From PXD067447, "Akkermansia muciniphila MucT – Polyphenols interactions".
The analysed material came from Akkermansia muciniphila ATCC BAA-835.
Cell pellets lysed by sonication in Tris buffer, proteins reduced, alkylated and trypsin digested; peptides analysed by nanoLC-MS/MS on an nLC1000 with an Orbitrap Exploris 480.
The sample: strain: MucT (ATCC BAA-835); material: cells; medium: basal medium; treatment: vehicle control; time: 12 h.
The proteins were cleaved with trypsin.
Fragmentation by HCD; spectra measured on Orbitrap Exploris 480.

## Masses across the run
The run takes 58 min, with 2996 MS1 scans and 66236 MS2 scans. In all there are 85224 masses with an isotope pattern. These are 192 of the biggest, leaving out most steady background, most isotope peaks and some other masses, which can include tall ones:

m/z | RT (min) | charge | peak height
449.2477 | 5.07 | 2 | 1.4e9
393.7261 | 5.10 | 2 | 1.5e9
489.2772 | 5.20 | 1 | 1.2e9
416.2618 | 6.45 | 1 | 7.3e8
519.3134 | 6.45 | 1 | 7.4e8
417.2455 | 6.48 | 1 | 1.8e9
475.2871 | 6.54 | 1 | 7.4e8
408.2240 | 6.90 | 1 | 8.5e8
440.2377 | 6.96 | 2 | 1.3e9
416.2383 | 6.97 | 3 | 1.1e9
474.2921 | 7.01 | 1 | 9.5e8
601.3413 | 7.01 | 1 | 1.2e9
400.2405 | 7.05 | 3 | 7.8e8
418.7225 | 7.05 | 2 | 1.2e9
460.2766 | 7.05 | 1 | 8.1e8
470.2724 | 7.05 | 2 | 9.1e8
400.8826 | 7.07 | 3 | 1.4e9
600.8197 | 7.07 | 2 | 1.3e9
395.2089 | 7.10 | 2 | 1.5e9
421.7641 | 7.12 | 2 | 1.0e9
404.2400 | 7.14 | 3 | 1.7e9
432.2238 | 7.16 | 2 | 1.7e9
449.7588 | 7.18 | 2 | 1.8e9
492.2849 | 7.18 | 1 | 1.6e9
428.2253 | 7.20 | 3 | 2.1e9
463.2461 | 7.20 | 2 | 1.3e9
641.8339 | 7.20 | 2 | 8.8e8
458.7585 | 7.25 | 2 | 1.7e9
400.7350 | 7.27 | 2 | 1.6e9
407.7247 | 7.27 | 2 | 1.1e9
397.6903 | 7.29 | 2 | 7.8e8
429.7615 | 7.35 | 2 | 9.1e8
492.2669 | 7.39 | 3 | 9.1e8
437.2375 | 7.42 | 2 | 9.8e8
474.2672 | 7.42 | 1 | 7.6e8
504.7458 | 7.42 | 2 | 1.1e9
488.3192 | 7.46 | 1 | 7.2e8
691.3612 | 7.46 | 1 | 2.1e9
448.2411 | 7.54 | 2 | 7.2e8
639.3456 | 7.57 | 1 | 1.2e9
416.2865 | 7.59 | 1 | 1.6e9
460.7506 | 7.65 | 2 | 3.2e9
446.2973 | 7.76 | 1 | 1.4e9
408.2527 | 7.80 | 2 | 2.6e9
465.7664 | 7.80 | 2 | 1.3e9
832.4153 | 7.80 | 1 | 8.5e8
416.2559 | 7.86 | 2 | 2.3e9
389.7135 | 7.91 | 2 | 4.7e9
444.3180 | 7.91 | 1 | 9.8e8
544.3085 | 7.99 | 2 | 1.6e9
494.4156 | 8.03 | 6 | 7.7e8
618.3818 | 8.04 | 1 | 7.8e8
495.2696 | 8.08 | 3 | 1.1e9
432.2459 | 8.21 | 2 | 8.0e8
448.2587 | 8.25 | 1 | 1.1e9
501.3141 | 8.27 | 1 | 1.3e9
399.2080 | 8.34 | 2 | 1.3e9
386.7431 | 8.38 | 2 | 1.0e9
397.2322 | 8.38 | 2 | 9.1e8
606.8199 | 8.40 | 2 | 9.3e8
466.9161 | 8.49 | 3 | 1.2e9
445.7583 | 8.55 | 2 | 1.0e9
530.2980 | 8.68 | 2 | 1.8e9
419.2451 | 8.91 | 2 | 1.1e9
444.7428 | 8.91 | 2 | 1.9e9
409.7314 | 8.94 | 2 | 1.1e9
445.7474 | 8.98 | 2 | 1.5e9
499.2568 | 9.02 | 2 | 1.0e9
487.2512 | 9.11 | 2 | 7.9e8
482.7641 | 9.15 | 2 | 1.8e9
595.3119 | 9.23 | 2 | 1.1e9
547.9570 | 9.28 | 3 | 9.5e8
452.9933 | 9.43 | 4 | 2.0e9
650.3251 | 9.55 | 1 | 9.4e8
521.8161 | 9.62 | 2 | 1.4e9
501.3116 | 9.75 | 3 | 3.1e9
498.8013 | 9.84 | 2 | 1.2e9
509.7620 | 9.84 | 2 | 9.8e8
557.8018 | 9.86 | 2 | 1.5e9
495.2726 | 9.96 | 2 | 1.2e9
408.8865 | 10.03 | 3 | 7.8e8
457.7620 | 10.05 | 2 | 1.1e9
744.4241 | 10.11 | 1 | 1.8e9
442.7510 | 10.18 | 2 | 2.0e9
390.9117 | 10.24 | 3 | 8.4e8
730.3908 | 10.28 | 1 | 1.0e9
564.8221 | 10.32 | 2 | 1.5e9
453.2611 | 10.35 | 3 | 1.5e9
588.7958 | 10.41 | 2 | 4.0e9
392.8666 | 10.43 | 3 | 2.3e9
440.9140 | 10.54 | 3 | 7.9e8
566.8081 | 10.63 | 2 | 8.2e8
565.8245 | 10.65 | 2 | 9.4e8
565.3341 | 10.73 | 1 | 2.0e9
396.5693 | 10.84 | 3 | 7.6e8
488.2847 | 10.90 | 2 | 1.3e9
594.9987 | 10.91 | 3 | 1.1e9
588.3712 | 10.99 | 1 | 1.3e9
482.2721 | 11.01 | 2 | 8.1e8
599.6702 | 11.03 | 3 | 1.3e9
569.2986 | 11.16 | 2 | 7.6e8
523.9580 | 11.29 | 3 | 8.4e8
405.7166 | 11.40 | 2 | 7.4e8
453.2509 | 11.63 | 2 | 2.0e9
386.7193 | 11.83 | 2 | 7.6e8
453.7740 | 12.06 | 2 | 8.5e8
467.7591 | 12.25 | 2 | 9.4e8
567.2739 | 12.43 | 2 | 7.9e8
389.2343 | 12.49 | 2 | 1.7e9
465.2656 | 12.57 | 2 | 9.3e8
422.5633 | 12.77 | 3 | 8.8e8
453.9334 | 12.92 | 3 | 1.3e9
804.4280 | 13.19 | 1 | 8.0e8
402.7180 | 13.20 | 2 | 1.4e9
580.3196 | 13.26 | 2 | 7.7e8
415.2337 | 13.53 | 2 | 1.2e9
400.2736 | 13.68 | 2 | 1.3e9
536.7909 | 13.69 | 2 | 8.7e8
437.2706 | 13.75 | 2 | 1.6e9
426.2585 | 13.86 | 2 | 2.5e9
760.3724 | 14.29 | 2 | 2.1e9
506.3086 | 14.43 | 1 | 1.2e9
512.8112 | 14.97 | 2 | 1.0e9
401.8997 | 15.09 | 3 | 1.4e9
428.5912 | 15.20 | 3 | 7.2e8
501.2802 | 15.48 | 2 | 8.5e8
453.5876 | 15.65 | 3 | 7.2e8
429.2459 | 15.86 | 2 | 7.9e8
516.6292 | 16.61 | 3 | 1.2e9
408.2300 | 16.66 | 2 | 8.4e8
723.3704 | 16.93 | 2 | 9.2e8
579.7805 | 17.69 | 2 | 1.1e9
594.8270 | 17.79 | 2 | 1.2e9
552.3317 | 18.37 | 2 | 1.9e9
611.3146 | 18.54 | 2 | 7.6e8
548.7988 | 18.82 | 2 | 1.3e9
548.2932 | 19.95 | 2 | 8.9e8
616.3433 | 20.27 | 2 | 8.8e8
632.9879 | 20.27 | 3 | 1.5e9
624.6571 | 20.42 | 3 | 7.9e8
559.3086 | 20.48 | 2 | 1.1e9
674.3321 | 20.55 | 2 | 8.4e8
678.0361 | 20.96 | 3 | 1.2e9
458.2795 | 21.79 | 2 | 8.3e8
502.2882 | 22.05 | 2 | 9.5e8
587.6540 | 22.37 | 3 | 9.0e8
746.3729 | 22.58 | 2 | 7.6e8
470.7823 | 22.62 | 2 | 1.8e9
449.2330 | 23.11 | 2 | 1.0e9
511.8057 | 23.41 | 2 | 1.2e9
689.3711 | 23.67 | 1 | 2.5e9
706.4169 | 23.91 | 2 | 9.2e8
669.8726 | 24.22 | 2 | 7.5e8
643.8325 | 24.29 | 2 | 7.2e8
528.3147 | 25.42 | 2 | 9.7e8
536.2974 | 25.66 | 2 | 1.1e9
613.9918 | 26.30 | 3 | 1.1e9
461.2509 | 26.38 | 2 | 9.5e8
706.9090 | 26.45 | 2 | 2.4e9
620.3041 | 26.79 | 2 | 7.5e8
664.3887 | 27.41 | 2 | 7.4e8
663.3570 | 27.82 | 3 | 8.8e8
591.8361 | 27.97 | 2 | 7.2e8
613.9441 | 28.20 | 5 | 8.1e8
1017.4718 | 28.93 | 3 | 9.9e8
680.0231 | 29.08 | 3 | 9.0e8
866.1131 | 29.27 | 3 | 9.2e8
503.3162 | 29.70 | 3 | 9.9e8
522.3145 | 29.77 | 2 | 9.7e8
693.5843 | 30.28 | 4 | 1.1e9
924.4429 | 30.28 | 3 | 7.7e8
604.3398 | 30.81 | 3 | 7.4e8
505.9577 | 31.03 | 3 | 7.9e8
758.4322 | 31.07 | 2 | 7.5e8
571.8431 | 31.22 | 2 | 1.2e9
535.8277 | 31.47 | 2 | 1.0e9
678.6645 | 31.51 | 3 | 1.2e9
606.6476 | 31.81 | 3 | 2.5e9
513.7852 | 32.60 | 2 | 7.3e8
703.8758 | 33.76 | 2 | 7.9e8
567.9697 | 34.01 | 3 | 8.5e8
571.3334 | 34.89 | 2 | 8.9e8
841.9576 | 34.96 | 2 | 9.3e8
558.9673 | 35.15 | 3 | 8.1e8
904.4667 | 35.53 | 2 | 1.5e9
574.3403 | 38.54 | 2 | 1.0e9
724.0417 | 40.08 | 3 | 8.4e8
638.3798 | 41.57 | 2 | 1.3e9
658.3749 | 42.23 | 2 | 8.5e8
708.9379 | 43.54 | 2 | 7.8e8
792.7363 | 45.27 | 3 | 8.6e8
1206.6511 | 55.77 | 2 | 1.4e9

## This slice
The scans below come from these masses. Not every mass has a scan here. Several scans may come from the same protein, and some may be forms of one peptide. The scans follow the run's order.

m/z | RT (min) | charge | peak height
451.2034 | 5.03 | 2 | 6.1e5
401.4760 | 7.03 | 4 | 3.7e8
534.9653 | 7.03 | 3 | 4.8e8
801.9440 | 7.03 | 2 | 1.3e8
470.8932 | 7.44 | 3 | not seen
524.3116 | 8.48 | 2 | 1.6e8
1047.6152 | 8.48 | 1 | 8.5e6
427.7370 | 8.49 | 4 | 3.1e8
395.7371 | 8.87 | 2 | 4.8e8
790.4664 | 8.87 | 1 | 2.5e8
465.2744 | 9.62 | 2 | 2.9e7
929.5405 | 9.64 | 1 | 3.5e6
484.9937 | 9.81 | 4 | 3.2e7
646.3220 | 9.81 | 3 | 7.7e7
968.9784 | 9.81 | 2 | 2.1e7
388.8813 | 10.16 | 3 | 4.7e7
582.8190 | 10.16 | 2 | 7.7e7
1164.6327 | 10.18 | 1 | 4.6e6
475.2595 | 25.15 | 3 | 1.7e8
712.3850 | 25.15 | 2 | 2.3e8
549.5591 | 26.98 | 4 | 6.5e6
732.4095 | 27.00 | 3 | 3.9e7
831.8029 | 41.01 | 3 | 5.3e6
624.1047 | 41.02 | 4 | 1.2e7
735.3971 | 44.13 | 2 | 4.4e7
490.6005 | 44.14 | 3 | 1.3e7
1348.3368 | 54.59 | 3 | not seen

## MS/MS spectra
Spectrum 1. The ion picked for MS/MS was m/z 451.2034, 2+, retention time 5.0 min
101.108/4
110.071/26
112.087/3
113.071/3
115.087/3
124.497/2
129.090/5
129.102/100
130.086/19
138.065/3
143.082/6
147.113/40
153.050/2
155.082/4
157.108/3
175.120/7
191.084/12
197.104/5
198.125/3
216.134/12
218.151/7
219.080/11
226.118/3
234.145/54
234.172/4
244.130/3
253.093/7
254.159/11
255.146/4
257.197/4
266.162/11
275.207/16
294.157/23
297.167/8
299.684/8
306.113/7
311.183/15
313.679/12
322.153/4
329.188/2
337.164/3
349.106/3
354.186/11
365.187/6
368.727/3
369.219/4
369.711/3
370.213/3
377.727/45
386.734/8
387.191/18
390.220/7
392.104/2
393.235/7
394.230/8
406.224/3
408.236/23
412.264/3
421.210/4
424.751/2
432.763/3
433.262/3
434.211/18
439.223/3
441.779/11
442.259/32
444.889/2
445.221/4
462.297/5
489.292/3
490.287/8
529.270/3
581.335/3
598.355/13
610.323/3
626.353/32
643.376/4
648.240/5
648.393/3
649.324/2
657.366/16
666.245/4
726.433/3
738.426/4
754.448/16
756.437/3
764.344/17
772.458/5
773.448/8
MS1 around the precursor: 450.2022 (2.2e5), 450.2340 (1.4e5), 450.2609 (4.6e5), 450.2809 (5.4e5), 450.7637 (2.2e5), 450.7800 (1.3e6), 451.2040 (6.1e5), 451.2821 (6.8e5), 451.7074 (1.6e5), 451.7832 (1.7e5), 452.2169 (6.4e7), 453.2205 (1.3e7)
Peptide matches:
  HDENSTAK	75%
Protein: Small ribosomal subunit protein uS17 (rpsQ, B2UMT0), if the peptide is right
Marked peaks: 101.108: imm. K | 110.071: imm. H | 129.102: y1-H2O | 130.086: y1-NH3 | 147.113: y1 | 218.151: y2 | 253.093: b2 | 406.224: y4 | 649.324: y6 | 666.245: b6-H2O | 764.344: y7

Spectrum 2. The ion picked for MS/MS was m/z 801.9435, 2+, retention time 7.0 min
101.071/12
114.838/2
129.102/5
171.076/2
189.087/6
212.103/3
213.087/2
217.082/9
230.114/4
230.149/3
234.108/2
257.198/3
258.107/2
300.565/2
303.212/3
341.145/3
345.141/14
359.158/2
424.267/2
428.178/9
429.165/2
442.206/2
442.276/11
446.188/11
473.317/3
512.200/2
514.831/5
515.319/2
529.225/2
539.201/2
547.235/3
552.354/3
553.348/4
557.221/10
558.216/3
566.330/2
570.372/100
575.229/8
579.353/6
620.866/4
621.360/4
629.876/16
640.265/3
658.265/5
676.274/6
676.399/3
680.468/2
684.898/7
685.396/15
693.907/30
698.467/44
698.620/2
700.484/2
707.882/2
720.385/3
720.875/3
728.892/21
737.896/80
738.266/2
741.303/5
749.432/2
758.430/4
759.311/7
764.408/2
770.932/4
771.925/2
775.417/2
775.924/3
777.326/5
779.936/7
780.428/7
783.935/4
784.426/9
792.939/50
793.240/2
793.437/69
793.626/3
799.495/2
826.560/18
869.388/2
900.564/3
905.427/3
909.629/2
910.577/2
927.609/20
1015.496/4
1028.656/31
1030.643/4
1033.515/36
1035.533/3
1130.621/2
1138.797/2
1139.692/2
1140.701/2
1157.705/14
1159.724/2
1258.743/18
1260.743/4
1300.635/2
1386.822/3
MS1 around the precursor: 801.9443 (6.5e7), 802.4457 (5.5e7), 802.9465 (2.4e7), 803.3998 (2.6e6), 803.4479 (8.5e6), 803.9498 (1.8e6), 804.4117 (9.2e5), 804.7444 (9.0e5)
Peptide matches:
  SEQTETTKKPGLRK	99%
Protein: Small ribosomal subunit protein uS17 (rpsQ, B2UMT0)
Marked peaks: 101.071: imm. Q | 129.102: y1-H2O | 189.087: a2 | 212.103: internal-QT-H2O | 217.082: b2 | 230.114: internal-QT | 230.149: internal-TK | 257.198: internal-KK | 258.107: internal-EQ | 303.212: y2 | 341.145: internal-EQT-H2O | 345.141: b3 | 359.158: internal-EQT | 424.267: internal-PGLR | 428.178: b4-H2O | 429.165: b4-NH3 | 446.188: b4 | 473.317: y4 | 514.831: y9^2+ | 547.235: a5 | 553.348: y5-NH3 | 557.221: b5-H2O | 570.372: y5 | 575.229: b5 | 579.353: y10^2+ | 620.866: y11-H2O^2+ | 621.360: y11-NH3^2+ | 629.876: y11^2+ | 658.265: b6-H2O | 676.274: b6 | 684.898: y12-H2O^2+ | 685.396: y12-NH3^2+ | 693.907: y12^2+ | 698.467: y6 | 720.385: b13-NH3^2+ | 728.892: b13^2+ | 749.432: y13-H2O^2+ | 758.430: y13^2+ | 759.311: b7-H2O | 777.326: b7 | 792.939: p-H2O^2+ | 793.437: p-NH3^2+ | 826.560: y7 | 905.427: b8 | 910.577: y8-NH3 | 927.609: y8 | 1015.496: b9-H2O | 1028.656: y9 | 1033.515: b9 | 1139.692: y10-H2O | 1140.701: y10-H2O 13C | 1157.705: y10 | 1258.743: y11 | 1386.822: y12

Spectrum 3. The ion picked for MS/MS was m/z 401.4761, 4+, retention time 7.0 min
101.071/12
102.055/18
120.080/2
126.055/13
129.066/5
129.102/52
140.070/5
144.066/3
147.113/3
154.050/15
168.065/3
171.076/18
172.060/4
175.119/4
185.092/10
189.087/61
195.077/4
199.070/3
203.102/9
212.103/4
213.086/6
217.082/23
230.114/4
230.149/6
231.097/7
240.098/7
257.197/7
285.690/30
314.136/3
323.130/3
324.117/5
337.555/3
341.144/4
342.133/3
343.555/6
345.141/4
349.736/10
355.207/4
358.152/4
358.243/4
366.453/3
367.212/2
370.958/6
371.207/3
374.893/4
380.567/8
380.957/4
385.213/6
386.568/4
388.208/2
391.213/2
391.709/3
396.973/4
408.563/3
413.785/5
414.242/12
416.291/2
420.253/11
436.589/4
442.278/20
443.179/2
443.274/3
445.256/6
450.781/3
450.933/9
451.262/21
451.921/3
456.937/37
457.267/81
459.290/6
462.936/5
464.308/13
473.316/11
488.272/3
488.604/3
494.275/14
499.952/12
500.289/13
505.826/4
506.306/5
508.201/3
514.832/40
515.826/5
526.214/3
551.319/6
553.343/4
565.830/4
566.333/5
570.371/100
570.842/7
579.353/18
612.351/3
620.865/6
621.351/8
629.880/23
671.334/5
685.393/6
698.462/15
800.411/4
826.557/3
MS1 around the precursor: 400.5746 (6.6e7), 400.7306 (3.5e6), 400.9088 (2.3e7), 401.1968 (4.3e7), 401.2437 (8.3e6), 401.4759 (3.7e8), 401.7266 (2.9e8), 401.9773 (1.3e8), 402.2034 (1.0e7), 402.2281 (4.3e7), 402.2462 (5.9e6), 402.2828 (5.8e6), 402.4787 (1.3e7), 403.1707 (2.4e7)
The same neutral mass as scan 2, in a different charge state and at about the same time. Shared peaks include scan 2's b3, y4, y5, y6, y7, y9^2+, y10^2+ and y11^2+.
Peptide matches:
  SEQTETTKKPGLRK	99%
Protein: Small ribosomal subunit protein uS17 (rpsQ, B2UMT0)
Marked peaks: 101.071: imm. Q | 102.055: imm. E | 129.102: y1-H2O | 147.113: y1 | 185.092: internal-TT-H2O | 189.087: a2 | 199.070: b2-H2O | 203.102: internal-TT | 212.103: internal-QT-H2O | 213.086: internal-TE-H2O | 217.082: b2 | 230.114: internal-QT | 230.149: internal-TK | 231.097: internal-TE | 257.197: internal-KK | 285.690: y5^2+ | 343.555: y9^3+ | 345.141: b3 | 349.736: y6^2+ | 358.243: internal-TKK | 386.568: y10^3+ | 396.973: p-H2O^4+ | 413.785: y7^2+ | 416.291: y3 | 420.253: y11^3+ | 459.290: internal-TTKK | 462.936: y12^3+ | 464.308: y8^2+ | 473.316: y4 | 505.826: y9-H2O^2+ | 514.832: y9^2+ | 553.343: y5-NH3 | 570.371: y5 | 570.842: y10-NH3^2+ | 579.353: y10^2+ | 620.865: y11-H2O^2+ | 629.880: y11^2+ | 685.393: y12-NH3^2+ | 698.462: y6 | 826.557: y7

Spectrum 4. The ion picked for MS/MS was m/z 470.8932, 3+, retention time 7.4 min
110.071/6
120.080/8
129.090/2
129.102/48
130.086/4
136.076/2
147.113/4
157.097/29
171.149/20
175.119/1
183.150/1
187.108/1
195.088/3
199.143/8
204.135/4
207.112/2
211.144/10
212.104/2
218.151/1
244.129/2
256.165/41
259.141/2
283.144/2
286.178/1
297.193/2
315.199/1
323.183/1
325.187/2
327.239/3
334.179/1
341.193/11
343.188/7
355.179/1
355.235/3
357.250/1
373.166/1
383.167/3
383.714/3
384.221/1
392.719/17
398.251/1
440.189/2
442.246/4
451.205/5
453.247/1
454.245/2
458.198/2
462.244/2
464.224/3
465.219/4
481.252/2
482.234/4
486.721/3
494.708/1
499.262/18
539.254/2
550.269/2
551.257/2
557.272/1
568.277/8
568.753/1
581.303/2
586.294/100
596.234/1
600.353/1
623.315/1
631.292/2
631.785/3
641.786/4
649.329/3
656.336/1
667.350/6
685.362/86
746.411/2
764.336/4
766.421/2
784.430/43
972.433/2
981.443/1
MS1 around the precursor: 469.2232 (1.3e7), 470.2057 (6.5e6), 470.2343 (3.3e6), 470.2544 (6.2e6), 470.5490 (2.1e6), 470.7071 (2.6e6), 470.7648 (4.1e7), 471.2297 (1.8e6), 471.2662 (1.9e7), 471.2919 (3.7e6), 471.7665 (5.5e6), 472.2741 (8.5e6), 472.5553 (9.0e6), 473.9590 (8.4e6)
Peptide matches:
  KFYAHDENSTAK	90%
Protein: Small ribosomal subunit protein uS17 (rpsQ, B2UMT0)
Marked peaks: 110.071: imm. H | 120.080: imm. F | 129.102: y1-H2O | 130.086: y1-NH3 | 136.076: imm. Y | 147.113: y1 | 218.151: y2 | 259.141: b2-NH3 | 373.166: b6-NH3^2+ | 451.205: y8^2+ | 465.219: p-NH3^3+ | 486.721: y9^2+ | 494.708: b8-NH3^2+ | 641.786: y11^2+ | 764.336: y7 | 972.433: y9

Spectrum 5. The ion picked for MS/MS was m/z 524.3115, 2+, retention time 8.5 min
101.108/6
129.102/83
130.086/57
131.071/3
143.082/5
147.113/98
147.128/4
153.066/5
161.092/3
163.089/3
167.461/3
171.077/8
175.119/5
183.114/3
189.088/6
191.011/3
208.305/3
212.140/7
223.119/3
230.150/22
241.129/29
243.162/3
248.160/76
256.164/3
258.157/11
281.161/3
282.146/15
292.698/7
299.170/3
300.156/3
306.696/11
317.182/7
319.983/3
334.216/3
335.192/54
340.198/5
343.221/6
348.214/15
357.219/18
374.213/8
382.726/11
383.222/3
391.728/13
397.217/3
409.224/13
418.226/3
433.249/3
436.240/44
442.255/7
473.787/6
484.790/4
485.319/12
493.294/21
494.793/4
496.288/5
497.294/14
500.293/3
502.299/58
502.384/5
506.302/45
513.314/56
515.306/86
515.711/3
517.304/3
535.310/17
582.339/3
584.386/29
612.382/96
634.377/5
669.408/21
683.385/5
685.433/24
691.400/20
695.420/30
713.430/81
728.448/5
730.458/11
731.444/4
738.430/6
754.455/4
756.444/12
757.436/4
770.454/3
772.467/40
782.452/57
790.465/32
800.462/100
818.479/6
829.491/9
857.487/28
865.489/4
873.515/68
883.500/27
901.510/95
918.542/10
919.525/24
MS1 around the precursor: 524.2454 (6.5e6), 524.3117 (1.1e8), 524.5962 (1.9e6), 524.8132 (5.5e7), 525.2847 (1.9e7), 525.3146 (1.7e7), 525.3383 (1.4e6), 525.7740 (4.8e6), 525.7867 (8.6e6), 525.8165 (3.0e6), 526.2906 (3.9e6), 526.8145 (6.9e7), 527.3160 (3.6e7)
Peptide matches:
  TRVGVVTSTK	99%
Protein: Small ribosomal subunit protein uS17 (rpsQ, B2UMT0)
Marked peaks: 101.108: imm. K | 129.102: y1-H2O | 130.086: y1-NH3 | 147.113: y1 | 161.092: internal-TS-CO | 171.077: internal-TS-H2O | 189.088: internal-TS | 230.150: y2-H2O | 241.129: b2-NH3 | 248.160: y2 | 256.164: internal-VGV | 258.157: b2 | 306.696: b6^2+ | 317.182: y3-H2O | 335.192: y3 | 340.198: b3-NH3 | 348.214: b7-H2O^2+ | 391.728: b8-H2O^2+ | 397.217: b4-NH3 | 418.226: y4-H2O | 436.240: y4 | 442.255: b9-H2O^2+ | 473.787: y9^2+ | 485.319: a5 | 496.288: b5-NH3 | 513.314: b5 | 515.306: p-H2O^2+ | 535.310: y5 | 584.386: a6 | 612.382: b6 | 634.377: y6 | 685.433: a7 | 691.400: y7 | 695.420: b7-H2O | 713.430: b7 | 772.467: a8 | 782.452: b8-H2O | 790.465: y8 | 800.462: b8 | 873.515: a9 | 883.500: b9-H2O | 901.510: b9

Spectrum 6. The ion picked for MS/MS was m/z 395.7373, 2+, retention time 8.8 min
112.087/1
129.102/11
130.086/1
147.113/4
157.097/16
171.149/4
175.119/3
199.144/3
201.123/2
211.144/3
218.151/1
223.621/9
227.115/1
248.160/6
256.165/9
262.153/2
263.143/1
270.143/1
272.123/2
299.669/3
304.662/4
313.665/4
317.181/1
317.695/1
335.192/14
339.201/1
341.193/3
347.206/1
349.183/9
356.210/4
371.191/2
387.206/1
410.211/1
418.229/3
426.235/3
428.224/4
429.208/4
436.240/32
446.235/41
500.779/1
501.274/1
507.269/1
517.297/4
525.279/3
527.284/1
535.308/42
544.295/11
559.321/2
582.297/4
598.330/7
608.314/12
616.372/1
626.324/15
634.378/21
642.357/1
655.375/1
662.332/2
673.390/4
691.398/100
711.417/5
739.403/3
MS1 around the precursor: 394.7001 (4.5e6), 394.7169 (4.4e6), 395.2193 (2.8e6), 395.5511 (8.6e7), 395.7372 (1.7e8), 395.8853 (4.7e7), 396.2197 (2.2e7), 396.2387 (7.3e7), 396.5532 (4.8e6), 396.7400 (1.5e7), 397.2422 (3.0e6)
Compared with scan 5, the neutral mass is about 257.15 Da lighter. Recurring here: that scan's y1, y2, y3, y4, y5, y6 and y7. Shifted by that mass: scan 5's b5 to 256.165 (b3 here).
Peptide matches:
  VGVVTSTK	99%
Protein: Small ribosomal subunit protein uS17 (rpsQ, B2UMT0)
Marked peaks: 129.102: a2 | 130.086: y1-NH3 | 147.113: y1 | 157.097: b2 | 171.149: internal-VV-CO | 199.144: internal-VV | 201.123: internal-VT | 248.160: y2 | 256.165: b3 | 317.181: y3-H2O | 317.695: y6^2+ | 335.192: y3 | 418.229: y4-H2O | 436.240: y4 | 517.297: y5-H2O | 535.308: y5 | 616.372: y6-H2O | 634.378: y6 | 673.390: y7-H2O | 691.398: y7

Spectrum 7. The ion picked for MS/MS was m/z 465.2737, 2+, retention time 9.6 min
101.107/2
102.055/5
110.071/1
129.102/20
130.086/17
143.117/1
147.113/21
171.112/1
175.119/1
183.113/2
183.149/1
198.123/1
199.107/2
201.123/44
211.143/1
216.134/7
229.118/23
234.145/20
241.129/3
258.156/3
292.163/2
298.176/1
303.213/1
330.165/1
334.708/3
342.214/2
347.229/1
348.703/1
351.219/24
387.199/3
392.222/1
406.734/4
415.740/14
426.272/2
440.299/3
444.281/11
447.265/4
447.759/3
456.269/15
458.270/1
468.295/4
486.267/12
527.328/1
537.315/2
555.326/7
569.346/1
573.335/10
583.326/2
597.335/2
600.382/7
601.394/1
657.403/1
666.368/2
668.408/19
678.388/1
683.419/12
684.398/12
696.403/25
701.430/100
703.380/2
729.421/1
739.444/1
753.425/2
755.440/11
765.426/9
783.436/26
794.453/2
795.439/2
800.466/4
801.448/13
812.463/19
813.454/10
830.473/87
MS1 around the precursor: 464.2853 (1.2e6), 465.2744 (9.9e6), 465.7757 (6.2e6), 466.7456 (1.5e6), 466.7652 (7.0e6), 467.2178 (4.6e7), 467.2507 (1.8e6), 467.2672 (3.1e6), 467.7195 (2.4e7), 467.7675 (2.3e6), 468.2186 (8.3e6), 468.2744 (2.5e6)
Peptide matches:
  VETRPLSK	99%
Protein: Small ribosomal subunit protein uS17 (rpsQ, B2UMT0)
Marked peaks: 101.107: imm. K | 102.055: imm. E | 129.102: y1-H2O | 130.086: y1-NH3 | 147.113: y1 | 183.149: internal-PL-CO | 201.123: a2 | 211.143: internal-PL | 216.134: y2-H2O | 229.118: b2 | 234.145: y2 | 258.156: internal-TR | 292.163: b5^2+ | 298.176: internal-PLS | 330.165: b3 | 342.214: y6-H2O^2+ | 347.229: y3 | 348.703: b6^2+ | 351.219: y6^2+ | 387.199: internal-ETR | 392.222: b7^2+ | 406.734: y7-H2O^2+ | 415.740: y7^2+ | 426.272: y4-H2O | 444.281: y4 | 456.269: p-H2O^2+ | 458.270: a4 | 468.295: internal-TRPL | 486.267: b4 | 600.382: y5 | 668.408: a6 | 678.388: b6-H2O | 683.419: y6-H2O | 684.398: y6-NH3 | 696.403: b6 | 701.430: y6 | 755.440: a7 | 765.426: b7-H2O | 783.436: b7 | 812.463: y7-H2O | 830.473: y7

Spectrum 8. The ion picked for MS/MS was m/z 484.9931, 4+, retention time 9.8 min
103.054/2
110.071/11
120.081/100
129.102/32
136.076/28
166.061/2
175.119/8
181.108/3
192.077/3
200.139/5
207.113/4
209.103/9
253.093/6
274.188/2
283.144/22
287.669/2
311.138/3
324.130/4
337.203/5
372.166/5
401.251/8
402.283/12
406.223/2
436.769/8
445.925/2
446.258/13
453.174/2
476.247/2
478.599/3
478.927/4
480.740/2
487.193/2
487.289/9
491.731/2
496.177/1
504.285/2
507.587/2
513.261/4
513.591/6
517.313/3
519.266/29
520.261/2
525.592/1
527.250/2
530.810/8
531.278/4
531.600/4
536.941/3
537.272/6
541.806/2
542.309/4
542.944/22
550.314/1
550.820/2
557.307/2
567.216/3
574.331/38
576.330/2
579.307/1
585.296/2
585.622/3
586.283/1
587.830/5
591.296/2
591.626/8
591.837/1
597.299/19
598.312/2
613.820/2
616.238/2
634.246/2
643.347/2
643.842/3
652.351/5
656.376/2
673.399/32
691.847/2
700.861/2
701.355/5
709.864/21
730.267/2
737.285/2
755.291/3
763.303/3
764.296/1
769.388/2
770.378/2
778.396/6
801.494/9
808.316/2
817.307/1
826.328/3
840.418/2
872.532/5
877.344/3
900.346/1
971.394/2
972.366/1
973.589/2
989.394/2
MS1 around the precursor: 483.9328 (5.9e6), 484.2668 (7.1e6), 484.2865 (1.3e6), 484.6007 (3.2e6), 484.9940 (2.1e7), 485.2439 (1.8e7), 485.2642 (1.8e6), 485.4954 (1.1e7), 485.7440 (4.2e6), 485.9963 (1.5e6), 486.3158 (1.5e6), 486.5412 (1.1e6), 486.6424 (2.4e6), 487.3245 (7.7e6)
Peptide matches:
  FYAHDENSTAKVGDKVR	99%
Protein: Small ribosomal subunit protein uS17 (rpsQ, B2UMT0)
Marked peaks: 110.071: imm. H | 120.081: imm. F | 136.076: imm. Y | 175.119: y1 | 181.108: internal-AH-CO | 200.139: internal-AK | 209.103: internal-AH | 253.093: internal-HD | 274.188: y2 | 283.144: a2 | 287.669: y5^2+ | 311.138: b2 | 324.130: internal-AHD | 337.203: y6^2+ | 372.166: internal-YAH | 401.251: y7^2+ | 402.283: y3 | 436.769: y8^2+ | 453.174: internal-AHDE | 480.740: p-NH3^4+ | 487.193: internal-YAHD | 487.289: y9^2+ | 496.177: internal-HDEN | 517.313: y4 | 519.266: y14^3+ | 530.810: y10^2+ | 542.944: y15^3+ | 557.307: y5-NH3 | 574.331: y5 | 587.830: y11^2+ | 597.299: y16^3+ | 643.347: y12-H2O^2+ | 643.842: y12-NH3^2+ | 652.351: y12^2+ | 656.376: y6-NH3 | 673.399: y6 | 700.861: y13-H2O^2+ | 701.355: y13-NH3^2+ | 709.864: y13^2+ | 763.303: b6 | 769.388: y14-H2O^2+ | 778.396: y14^2+ | 801.494: y7 | 872.532: y8 | 877.344: b7

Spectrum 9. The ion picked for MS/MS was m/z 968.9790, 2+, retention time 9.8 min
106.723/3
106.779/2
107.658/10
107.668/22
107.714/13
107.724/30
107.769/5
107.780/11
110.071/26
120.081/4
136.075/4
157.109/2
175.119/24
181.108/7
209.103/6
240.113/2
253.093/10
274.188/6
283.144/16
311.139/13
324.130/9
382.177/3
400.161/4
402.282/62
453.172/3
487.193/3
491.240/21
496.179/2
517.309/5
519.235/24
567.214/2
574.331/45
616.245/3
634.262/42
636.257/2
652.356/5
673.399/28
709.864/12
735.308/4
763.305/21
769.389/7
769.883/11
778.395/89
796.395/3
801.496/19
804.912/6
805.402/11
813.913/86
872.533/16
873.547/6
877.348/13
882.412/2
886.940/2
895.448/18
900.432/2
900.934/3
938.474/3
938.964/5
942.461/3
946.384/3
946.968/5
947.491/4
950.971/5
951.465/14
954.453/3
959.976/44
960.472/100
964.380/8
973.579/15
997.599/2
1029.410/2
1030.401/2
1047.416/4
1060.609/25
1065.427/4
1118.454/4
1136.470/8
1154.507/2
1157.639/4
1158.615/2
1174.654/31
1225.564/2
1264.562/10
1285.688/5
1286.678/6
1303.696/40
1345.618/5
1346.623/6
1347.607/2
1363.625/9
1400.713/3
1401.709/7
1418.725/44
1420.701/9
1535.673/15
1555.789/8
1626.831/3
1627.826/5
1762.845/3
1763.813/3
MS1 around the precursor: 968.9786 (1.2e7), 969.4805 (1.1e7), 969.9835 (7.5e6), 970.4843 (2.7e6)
The same neutral mass as scan 8, at another charge and at about the same time. The peaks in common include that scan's y4, y5, y6, y7, y8, y12^2+, y13^2+ and y14^2+.
Peptide matches:
  FYAHDENSTAKVGDKVR	99%
Protein: Small ribosomal subunit protein uS17 (rpsQ, B2UMT0)
Marked peaks: 110.071: imm. H | 120.081: imm. F | 136.075: imm. Y | 157.109: y1-H2O | 175.119: y1 | 181.108: internal-AH-CO | 209.103: internal-AH | 253.093: internal-HD | 274.188: y2 | 283.144: a2 | 311.139: b2 | 324.130: internal-AHD | 382.177: b3 | 402.282: y3 | 453.172: internal-AHDE | 487.193: internal-YAHD | 491.240: a4 | 496.179: internal-HDEN | 517.309: y4 | 519.235: b4 | 574.331: y5 | 634.262: b5 | 652.356: y12^2+ | 673.399: y6 | 709.864: y13^2+ | 735.308: a6 | 763.305: b6 | 769.389: y14-H2O^2+ | 769.883: y14-NH3^2+ | 778.395: y14^2+ | 801.496: y7 | 804.912: y15-H2O^2+ | 805.402: y15-NH3^2+ | 813.913: y15^2+ | 872.533: y8 | 877.348: b7 | 886.940: y16-NH3^2+ | 895.448: y16^2+ | 959.976: p-H2O^2+ | 960.472: p-NH3^2+ | 964.380: b8 | 973.579: y9 | 1047.416: b9-H2O | 1060.609: y10 | 1065.427: b9 | 1118.454: b10-H2O | 1136.470: b10 | 1174.654: y11 | 1264.562: b11 | 1285.688: y12-H2O | 1286.678: y12-NH3 | 1303.696: y12 | 1345.618: b12-H2O | 1346.623: b12-H2O 13C | 1363.625: b12 | 1400.713: y13-H2O | 1401.709: y13-NH3 | 1418.725: y13 | 1535.673: b14 | 1555.789: y14 | 1626.831: y15 | 1627.826: y15 13C | 1762.845: b16

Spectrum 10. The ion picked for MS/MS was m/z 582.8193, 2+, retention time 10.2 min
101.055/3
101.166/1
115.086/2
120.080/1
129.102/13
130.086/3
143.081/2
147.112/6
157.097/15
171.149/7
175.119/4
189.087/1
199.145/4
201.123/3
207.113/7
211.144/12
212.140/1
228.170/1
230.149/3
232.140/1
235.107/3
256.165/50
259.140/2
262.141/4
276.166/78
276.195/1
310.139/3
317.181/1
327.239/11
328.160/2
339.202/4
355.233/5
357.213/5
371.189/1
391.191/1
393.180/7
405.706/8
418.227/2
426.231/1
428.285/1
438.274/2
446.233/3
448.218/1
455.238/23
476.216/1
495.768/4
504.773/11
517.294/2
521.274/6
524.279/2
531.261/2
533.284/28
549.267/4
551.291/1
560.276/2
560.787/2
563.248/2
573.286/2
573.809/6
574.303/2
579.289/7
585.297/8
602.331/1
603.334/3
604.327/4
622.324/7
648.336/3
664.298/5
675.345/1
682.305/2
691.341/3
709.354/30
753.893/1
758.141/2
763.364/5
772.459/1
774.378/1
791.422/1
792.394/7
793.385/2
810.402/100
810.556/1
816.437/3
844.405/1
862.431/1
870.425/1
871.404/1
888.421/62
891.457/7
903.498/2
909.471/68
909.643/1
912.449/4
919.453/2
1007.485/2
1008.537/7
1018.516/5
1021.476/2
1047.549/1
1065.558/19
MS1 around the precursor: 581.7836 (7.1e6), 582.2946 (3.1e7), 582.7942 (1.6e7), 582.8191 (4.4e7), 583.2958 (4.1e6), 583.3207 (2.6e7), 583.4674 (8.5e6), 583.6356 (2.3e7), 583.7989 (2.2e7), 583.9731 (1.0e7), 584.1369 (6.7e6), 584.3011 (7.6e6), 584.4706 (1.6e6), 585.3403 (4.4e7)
Compared with scan 6, the neutral mass is about 374.16 Da heavier. Recurring here: scan 6's b2, b3 and y1. Shifted by that mass: that scan's y2 to 622.324 (y5 here), y3 to 709.354 (y6 here), y4 to 810.402 (y7 here), y5 to 909.471 (y8 here), y6 to 1008.537 (y9 here).
Peptide matches:
  VGVVTSTKMDK	99%
Protein: Small ribosomal subunit protein uS17 (rpsQ, B2UMT0)
Marked peaks: 129.102: a2 | 130.086: y1-NH3 | 147.112: y1 | 157.097: b2 | 171.149: internal-VV-CO | 189.087: internal-TS | 199.145: internal-VV | 201.123: internal-VT | 212.140: internal-TK-H2O | 228.170: a3 | 230.149: internal-TK | 256.165: b3 | 262.141: y2 | 317.181: internal-STK | 327.239: a4 | 355.233: b4 | 357.213: internal-GVVT | 393.180: y3 | 405.706: y7^2+ | 418.227: internal-TSTK | 438.274: b5-H2O | 446.233: y8-H2O^2+ | 455.238: y8^2+ | 476.216: internal-TKMD | 495.768: y9-H2O^2+ | 504.773: y9^2+ | 521.274: y4 | 524.279: y10-H2O^2+ | 533.284: y10^2+ | 573.809: p-H2O^2+ | 574.303: p-NH3^2+ | 622.324: y5 | 691.341: y6-H2O | 709.354: y6 | 772.459: b8 | 792.394: y7-H2O | 810.402: y7 | 891.457: y8-H2O | 903.498: b9 | 909.471: y8 | 1008.537: y9 | 1018.516: b10 | 1047.549: y10-H2O | 1065.558: y10
Probable second peptide in the scan: SFTSRPPDTR, 2+, precursor 582.29. Ions: 175.119: y1 | 235.107: b2 | 276.166: y2 | 391.191: y3 | 579.289: b5 | 585.297: y5 | 888.421: b8

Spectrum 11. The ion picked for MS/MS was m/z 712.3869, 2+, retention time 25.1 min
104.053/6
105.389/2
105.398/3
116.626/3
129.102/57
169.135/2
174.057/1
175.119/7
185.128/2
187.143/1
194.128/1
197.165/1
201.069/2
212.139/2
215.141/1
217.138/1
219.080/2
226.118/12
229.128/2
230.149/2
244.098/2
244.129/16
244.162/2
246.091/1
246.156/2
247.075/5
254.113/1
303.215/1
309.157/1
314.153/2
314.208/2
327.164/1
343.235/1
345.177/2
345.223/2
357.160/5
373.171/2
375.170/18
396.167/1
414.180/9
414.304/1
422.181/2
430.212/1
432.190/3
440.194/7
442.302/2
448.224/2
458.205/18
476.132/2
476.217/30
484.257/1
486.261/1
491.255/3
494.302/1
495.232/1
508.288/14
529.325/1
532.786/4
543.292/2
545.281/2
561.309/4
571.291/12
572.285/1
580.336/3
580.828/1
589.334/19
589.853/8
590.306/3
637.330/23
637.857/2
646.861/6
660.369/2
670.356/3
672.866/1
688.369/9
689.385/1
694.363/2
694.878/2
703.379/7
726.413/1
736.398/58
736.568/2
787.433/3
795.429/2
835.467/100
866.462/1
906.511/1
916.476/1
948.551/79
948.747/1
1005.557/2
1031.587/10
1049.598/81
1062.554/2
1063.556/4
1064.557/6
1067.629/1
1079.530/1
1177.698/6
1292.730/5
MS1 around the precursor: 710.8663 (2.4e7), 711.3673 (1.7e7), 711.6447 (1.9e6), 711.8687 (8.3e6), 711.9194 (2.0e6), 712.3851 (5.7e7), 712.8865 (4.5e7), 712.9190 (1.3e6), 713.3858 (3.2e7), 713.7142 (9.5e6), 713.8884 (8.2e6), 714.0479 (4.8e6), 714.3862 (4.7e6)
Peptide matches:
  MDKTIVVEYVAR	99%
Protein: Small ribosomal subunit protein uS17 (rpsQ, B2UMT0)
Marked peaks: 104.053: imm. M | 175.119: y1 | 187.143: internal-TI-CO | 212.139: internal-KT-H2O | 215.141: internal-TI | 219.080: a2 | 229.128: y2-NH3 | 230.149: internal-KT | 244.129: internal-DK | 246.156: y2 | 247.075: b2 | 314.208: internal-TIV | 327.164: internal-DKT-H2O | 343.235: internal-KTI | 345.177: internal-DKT | 345.223: y3 | 357.160: b3-H2O | 375.170: b3 | 442.302: internal-KTIV | 448.224: a4 | 458.205: b4-H2O | 476.217: b4 | 508.288: y4 | 571.291: b5-H2O | 637.330: y5 | 637.857: y11-H2O^2+ | 646.861: y11^2+ | 670.356: b6-H2O | 688.369: b6 | 703.379: p-H2O^2+ | 736.398: y6 | 787.433: b7 | 835.467: y7 | 916.476: b8 | 948.551: y8 | 1031.587: y9-H2O | 1049.598: y9 | 1177.698: y10 | 1292.730: y11

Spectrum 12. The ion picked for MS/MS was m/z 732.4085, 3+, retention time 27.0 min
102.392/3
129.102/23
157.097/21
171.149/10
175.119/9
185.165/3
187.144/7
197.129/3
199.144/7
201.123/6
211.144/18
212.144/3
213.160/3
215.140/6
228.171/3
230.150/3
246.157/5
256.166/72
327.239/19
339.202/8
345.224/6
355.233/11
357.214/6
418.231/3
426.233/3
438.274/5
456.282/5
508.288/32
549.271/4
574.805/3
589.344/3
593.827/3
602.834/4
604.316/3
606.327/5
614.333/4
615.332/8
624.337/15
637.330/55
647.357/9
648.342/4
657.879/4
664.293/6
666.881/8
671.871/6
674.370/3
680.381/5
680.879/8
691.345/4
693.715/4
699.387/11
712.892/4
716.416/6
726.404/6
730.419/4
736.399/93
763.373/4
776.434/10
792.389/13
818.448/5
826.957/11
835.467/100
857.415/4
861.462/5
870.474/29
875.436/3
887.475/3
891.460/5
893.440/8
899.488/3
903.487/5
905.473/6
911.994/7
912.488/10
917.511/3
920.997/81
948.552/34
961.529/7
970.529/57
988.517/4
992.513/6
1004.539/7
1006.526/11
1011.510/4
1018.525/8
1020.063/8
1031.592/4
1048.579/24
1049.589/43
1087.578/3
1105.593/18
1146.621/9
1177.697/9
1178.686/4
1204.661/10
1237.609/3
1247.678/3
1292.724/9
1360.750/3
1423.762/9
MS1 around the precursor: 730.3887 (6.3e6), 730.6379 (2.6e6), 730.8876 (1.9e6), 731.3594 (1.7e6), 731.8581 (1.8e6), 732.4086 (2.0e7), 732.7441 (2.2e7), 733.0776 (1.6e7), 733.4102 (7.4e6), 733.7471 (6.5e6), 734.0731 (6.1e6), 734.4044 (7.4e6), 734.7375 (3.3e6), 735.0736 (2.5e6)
Compared with scan 11, this peptide measures about 771.44 Da heavier. Shared peaks include that scan's y3, y4, y5, y6, y7, y8, y10 and y11. Shifted by that mass: that scan's b2 to 1018.525 (b10 here), b3 to 1146.621 (b11 here), b4 to 1247.678 (b12 here).
Peptide matches:
  VGVVTSTKMDKTIVVEYVAR	99%
Protein: Small ribosomal subunit protein uS17 (rpsQ, B2UMT0)
Marked peaks: 129.102: a2 | 157.097: b2 | 171.149: internal-VV-CO | 175.119: y1 | 185.165: internal-IV-CO | 187.144: internal-TI-CO | 197.129: internal-TI-H2O | 199.144: internal-VV | 201.123: internal-VT | 213.160: internal-IV | 215.140: internal-TI | 228.171: a3 | 230.150: internal-TK | 246.157: y2 | 256.166: b3 | 327.239: a4 | 345.224: y3 | 355.233: b4 | 357.214: internal-GVVT | 418.231: internal-TSTK | 438.274: b5-H2O | 456.282: b5 | 508.288: y4 | 615.332: b12-H2O^2+ | 624.337: b12^2+ | 637.330: y5 | 647.357: y17^3+ | 671.871: b13-H2O^2+ | 680.381: y18^3+ | 680.879: b13^2+ | 699.387: y19^3+ | 726.404: p-H2O^3+ | 730.419: b14^2+ | 736.399: y6 | 776.434: y13^2+ | 818.448: y7-NH3 | 826.957: y14^2+ | 835.467: y7 | 861.462: y15-H2O^2+ | 870.474: y15^2+ | 911.994: y16-H2O^2+ | 912.488: y16-NH3^2+ | 920.997: y16^2+ | 948.552: y8 | 961.529: y17-H2O^2+ | 970.529: y17^2+ | 1018.525: b10 | 1020.063: y18^2+ | 1031.592: y9-H2O | 1048.579: y19^2+ | 1146.621: b11 | 1177.697: y10 | 1247.678: b12 | 1292.724: y11 | 1360.750: b13 | 1423.762: y12

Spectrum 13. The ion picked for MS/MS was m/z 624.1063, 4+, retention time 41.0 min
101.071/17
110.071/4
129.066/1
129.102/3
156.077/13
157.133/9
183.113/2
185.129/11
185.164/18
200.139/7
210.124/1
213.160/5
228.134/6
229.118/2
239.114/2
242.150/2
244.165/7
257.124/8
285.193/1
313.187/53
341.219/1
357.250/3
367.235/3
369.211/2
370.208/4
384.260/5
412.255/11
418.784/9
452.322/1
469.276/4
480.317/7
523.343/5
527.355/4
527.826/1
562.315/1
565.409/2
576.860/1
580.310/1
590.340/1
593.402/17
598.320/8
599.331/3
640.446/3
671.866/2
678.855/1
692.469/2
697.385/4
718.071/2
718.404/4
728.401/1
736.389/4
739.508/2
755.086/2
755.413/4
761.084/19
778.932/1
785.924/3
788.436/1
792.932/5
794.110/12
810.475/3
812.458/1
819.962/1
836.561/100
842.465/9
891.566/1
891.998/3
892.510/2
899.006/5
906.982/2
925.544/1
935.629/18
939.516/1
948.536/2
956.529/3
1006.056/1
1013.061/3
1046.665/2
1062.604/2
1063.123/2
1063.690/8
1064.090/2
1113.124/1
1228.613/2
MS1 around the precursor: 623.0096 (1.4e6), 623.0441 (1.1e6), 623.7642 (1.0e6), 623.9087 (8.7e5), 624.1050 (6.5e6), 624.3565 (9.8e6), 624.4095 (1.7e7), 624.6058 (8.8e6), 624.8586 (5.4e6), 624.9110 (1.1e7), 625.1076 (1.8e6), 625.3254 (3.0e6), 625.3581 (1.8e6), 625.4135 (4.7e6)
Peptide matches:
  IVETRPLSKLKCWELVEVLTH	99%
Protein: Small ribosomal subunit protein uS17 (rpsQ, B2UMT0)
Marked peaks: 110.071: imm. H | 129.066: y2^2+ | 156.077: y1 | 185.164: a2 | 213.160: b2 | 239.114: y2-H2O | 257.124: y2 | 370.208: y3 | 469.276: y4 | 562.315: y14^3+ | 580.310: y5-H2O | 598.320: y5 | 678.855: y11^2+ | 697.385: y6 | 718.071: y18^3+ | 718.404: y18^3+ 13C | 761.084: y19^3+ | 794.110: y20^3+ | 810.475: y7 | 842.465: b14^2+ | 899.006: b15^2+ | 939.516: y8 | 948.536: b16^2+ | 1013.061: b17^2+ | 1062.604: b18^2+ | 1228.613: y10
Probable second peptide in the scan: ALQVPVLGIIPK, 2+, precursor 624.41. Ions: 185.129: b2 | 244.165: y2 | 313.187: b3 | 357.250: y3 | 412.255: b4 | 527.355: y5 | 739.508: y7 | 836.561: y8 | 891.566: b9 | 935.629: y9 | 1063.690: y10

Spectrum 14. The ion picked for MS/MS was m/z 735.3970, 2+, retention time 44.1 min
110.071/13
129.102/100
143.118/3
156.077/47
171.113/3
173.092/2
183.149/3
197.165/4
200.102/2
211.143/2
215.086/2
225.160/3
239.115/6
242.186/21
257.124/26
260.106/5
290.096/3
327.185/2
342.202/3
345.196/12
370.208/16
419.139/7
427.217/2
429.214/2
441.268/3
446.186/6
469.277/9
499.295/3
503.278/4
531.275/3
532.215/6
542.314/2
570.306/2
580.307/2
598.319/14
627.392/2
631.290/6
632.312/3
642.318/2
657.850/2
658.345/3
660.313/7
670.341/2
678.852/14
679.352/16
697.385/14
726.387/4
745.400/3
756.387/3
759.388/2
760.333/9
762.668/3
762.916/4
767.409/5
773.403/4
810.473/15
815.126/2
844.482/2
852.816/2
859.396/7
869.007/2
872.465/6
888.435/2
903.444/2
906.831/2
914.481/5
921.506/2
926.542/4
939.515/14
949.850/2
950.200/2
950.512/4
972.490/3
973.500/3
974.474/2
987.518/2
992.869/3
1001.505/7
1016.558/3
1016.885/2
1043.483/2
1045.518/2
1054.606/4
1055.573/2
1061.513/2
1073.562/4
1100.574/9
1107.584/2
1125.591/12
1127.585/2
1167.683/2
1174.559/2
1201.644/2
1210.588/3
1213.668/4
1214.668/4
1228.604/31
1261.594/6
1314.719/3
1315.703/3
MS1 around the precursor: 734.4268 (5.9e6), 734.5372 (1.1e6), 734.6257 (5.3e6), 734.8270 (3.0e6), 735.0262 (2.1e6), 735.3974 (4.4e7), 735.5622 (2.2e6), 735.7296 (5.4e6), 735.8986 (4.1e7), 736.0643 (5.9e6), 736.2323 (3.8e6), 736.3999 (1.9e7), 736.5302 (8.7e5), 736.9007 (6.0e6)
Compared with scan 13, the neutral mass is about 1023.62 Da lighter. The peaks in common include that scan's y3, y4, y5, y6, y7, y8, y10 and y11^2+.
Peptide matches:
  LKCWELVEVLTH	99%
Protein: Small ribosomal subunit protein uS17 (rpsQ, B2UMT0)
Marked peaks: 110.071: imm. H | 156.077: y1 | 225.160: b2-NH3 | 239.115: y2-H2O | 242.186: b2 | 257.124: y2 | 290.096: internal-CW | 327.185: b3-H2O | 342.202: internal-ELV | 345.196: b3 | 370.208: y3 | 419.139: internal-CWE | 429.214: internal-WEL | 441.268: internal-LVEV | 469.277: y4 | 503.278: a4 | 531.275: b4 | 580.307: y5-H2O | 598.319: y5 | 660.313: b5 | 670.341: y11-NH3^2+ | 678.852: y11^2+ | 679.352: y11^2+ 13C | 697.385: y6 | 726.387: p-H2O^2+ | 773.403: b6 | 810.473: y7 | 872.465: b7 | 921.506: y8-H2O | 939.515: y8 | 1001.505: b8 | 1100.574: b9 | 1107.584: y9-H2O | 1125.591: y9 | 1210.588: y10-H2O | 1213.668: b10 | 1214.668: b10 13C | 1228.604: y10 | 1314.719: b11

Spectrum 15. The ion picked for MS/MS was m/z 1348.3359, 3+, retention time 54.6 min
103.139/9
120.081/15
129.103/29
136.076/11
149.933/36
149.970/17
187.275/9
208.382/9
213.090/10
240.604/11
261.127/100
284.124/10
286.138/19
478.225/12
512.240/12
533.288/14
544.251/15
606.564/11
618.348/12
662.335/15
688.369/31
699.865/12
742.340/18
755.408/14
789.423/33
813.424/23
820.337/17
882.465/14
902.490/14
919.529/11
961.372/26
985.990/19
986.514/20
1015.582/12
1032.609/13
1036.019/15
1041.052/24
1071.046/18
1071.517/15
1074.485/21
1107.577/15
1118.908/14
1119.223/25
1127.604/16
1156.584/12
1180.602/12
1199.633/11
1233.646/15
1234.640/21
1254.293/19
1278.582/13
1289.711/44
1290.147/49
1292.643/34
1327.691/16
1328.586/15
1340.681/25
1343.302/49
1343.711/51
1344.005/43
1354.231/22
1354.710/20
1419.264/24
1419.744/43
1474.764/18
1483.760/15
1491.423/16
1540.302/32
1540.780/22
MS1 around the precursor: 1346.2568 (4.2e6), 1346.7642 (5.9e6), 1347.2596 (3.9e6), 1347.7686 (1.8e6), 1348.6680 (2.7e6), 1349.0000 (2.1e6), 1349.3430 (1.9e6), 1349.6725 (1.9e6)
Peptide matches: none found

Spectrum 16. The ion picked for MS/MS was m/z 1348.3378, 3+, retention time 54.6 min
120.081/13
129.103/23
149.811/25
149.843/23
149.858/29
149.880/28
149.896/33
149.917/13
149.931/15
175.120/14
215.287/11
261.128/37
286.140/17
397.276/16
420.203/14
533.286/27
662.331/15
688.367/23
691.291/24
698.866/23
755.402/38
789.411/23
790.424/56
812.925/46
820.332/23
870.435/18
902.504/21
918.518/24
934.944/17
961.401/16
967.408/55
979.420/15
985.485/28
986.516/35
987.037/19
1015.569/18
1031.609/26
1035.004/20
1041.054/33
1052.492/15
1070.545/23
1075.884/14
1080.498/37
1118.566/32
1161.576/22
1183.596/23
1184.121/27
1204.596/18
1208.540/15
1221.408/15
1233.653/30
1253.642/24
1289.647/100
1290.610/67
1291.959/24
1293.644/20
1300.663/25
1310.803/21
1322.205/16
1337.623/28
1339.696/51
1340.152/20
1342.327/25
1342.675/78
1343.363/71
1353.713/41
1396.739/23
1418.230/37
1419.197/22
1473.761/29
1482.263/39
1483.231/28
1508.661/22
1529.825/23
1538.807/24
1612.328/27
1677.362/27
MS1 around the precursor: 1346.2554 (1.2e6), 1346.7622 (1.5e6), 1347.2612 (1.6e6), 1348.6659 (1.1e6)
Peptide matches: unidentified

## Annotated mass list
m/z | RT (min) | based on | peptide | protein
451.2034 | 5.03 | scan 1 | HDENSTAK (uncertain) | rpsQ, if the peptide is right
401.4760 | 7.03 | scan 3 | SEQTETTKKPGLRK | rpsQ
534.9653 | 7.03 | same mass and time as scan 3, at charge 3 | SEQTETTKKPGLRK | rpsQ
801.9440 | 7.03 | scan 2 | SEQTETTKKPGLRK | rpsQ
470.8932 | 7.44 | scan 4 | KFYAHDENSTAK | rpsQ
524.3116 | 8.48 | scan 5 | TRVGVVTSTK | rpsQ
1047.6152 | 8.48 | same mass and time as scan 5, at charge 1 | TRVGVVTSTK | rpsQ
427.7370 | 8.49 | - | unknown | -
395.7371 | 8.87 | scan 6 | VGVVTSTK | rpsQ
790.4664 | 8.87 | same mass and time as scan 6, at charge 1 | VGVVTSTK | rpsQ
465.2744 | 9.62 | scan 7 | VETRPLSK | rpsQ
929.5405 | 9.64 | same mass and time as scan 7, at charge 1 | VETRPLSK | rpsQ
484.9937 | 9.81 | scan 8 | FYAHDENSTAKVGDKVR | rpsQ
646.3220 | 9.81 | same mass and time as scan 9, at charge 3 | FYAHDENSTAKVGDKVR | rpsQ
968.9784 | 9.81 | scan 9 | FYAHDENSTAKVGDKVR | rpsQ
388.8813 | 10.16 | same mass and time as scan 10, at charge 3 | VGVVTSTKMDK | rpsQ
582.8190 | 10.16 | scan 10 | VGVVTSTKMDK | rpsQ
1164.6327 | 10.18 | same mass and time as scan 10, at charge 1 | VGVVTSTKMDK | rpsQ
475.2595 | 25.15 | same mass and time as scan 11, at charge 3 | MDKTIVVEYVAR | rpsQ
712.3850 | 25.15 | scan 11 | MDKTIVVEYVAR | rpsQ
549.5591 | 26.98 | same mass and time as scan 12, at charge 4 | VGVVTSTKMDKTIVVEYVAR | rpsQ
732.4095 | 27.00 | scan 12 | VGVVTSTKMDKTIVVEYVAR | rpsQ
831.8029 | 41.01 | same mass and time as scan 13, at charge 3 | IVETRPLSKLKCWELVEVLTH | rpsQ
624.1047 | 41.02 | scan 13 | IVETRPLSKLKCWELVEVLTH | rpsQ
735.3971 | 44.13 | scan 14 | LKCWELVEVLTH | rpsQ
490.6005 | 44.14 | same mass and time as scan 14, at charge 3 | LKCWELVEVLTH | rpsQ
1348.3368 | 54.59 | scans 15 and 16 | unknown | -

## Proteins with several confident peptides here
- Scans 2, 3, 4, 5, 6, 7, 8, 9, 10, 11, 12, 13 and 14: 11 peptides of Small ribosomal subunit protein uS17 (rpsQ, B2UMT0). These scans cover residues 2-37 and 52-90 of its 90 residues. Scan 1 may belong here too.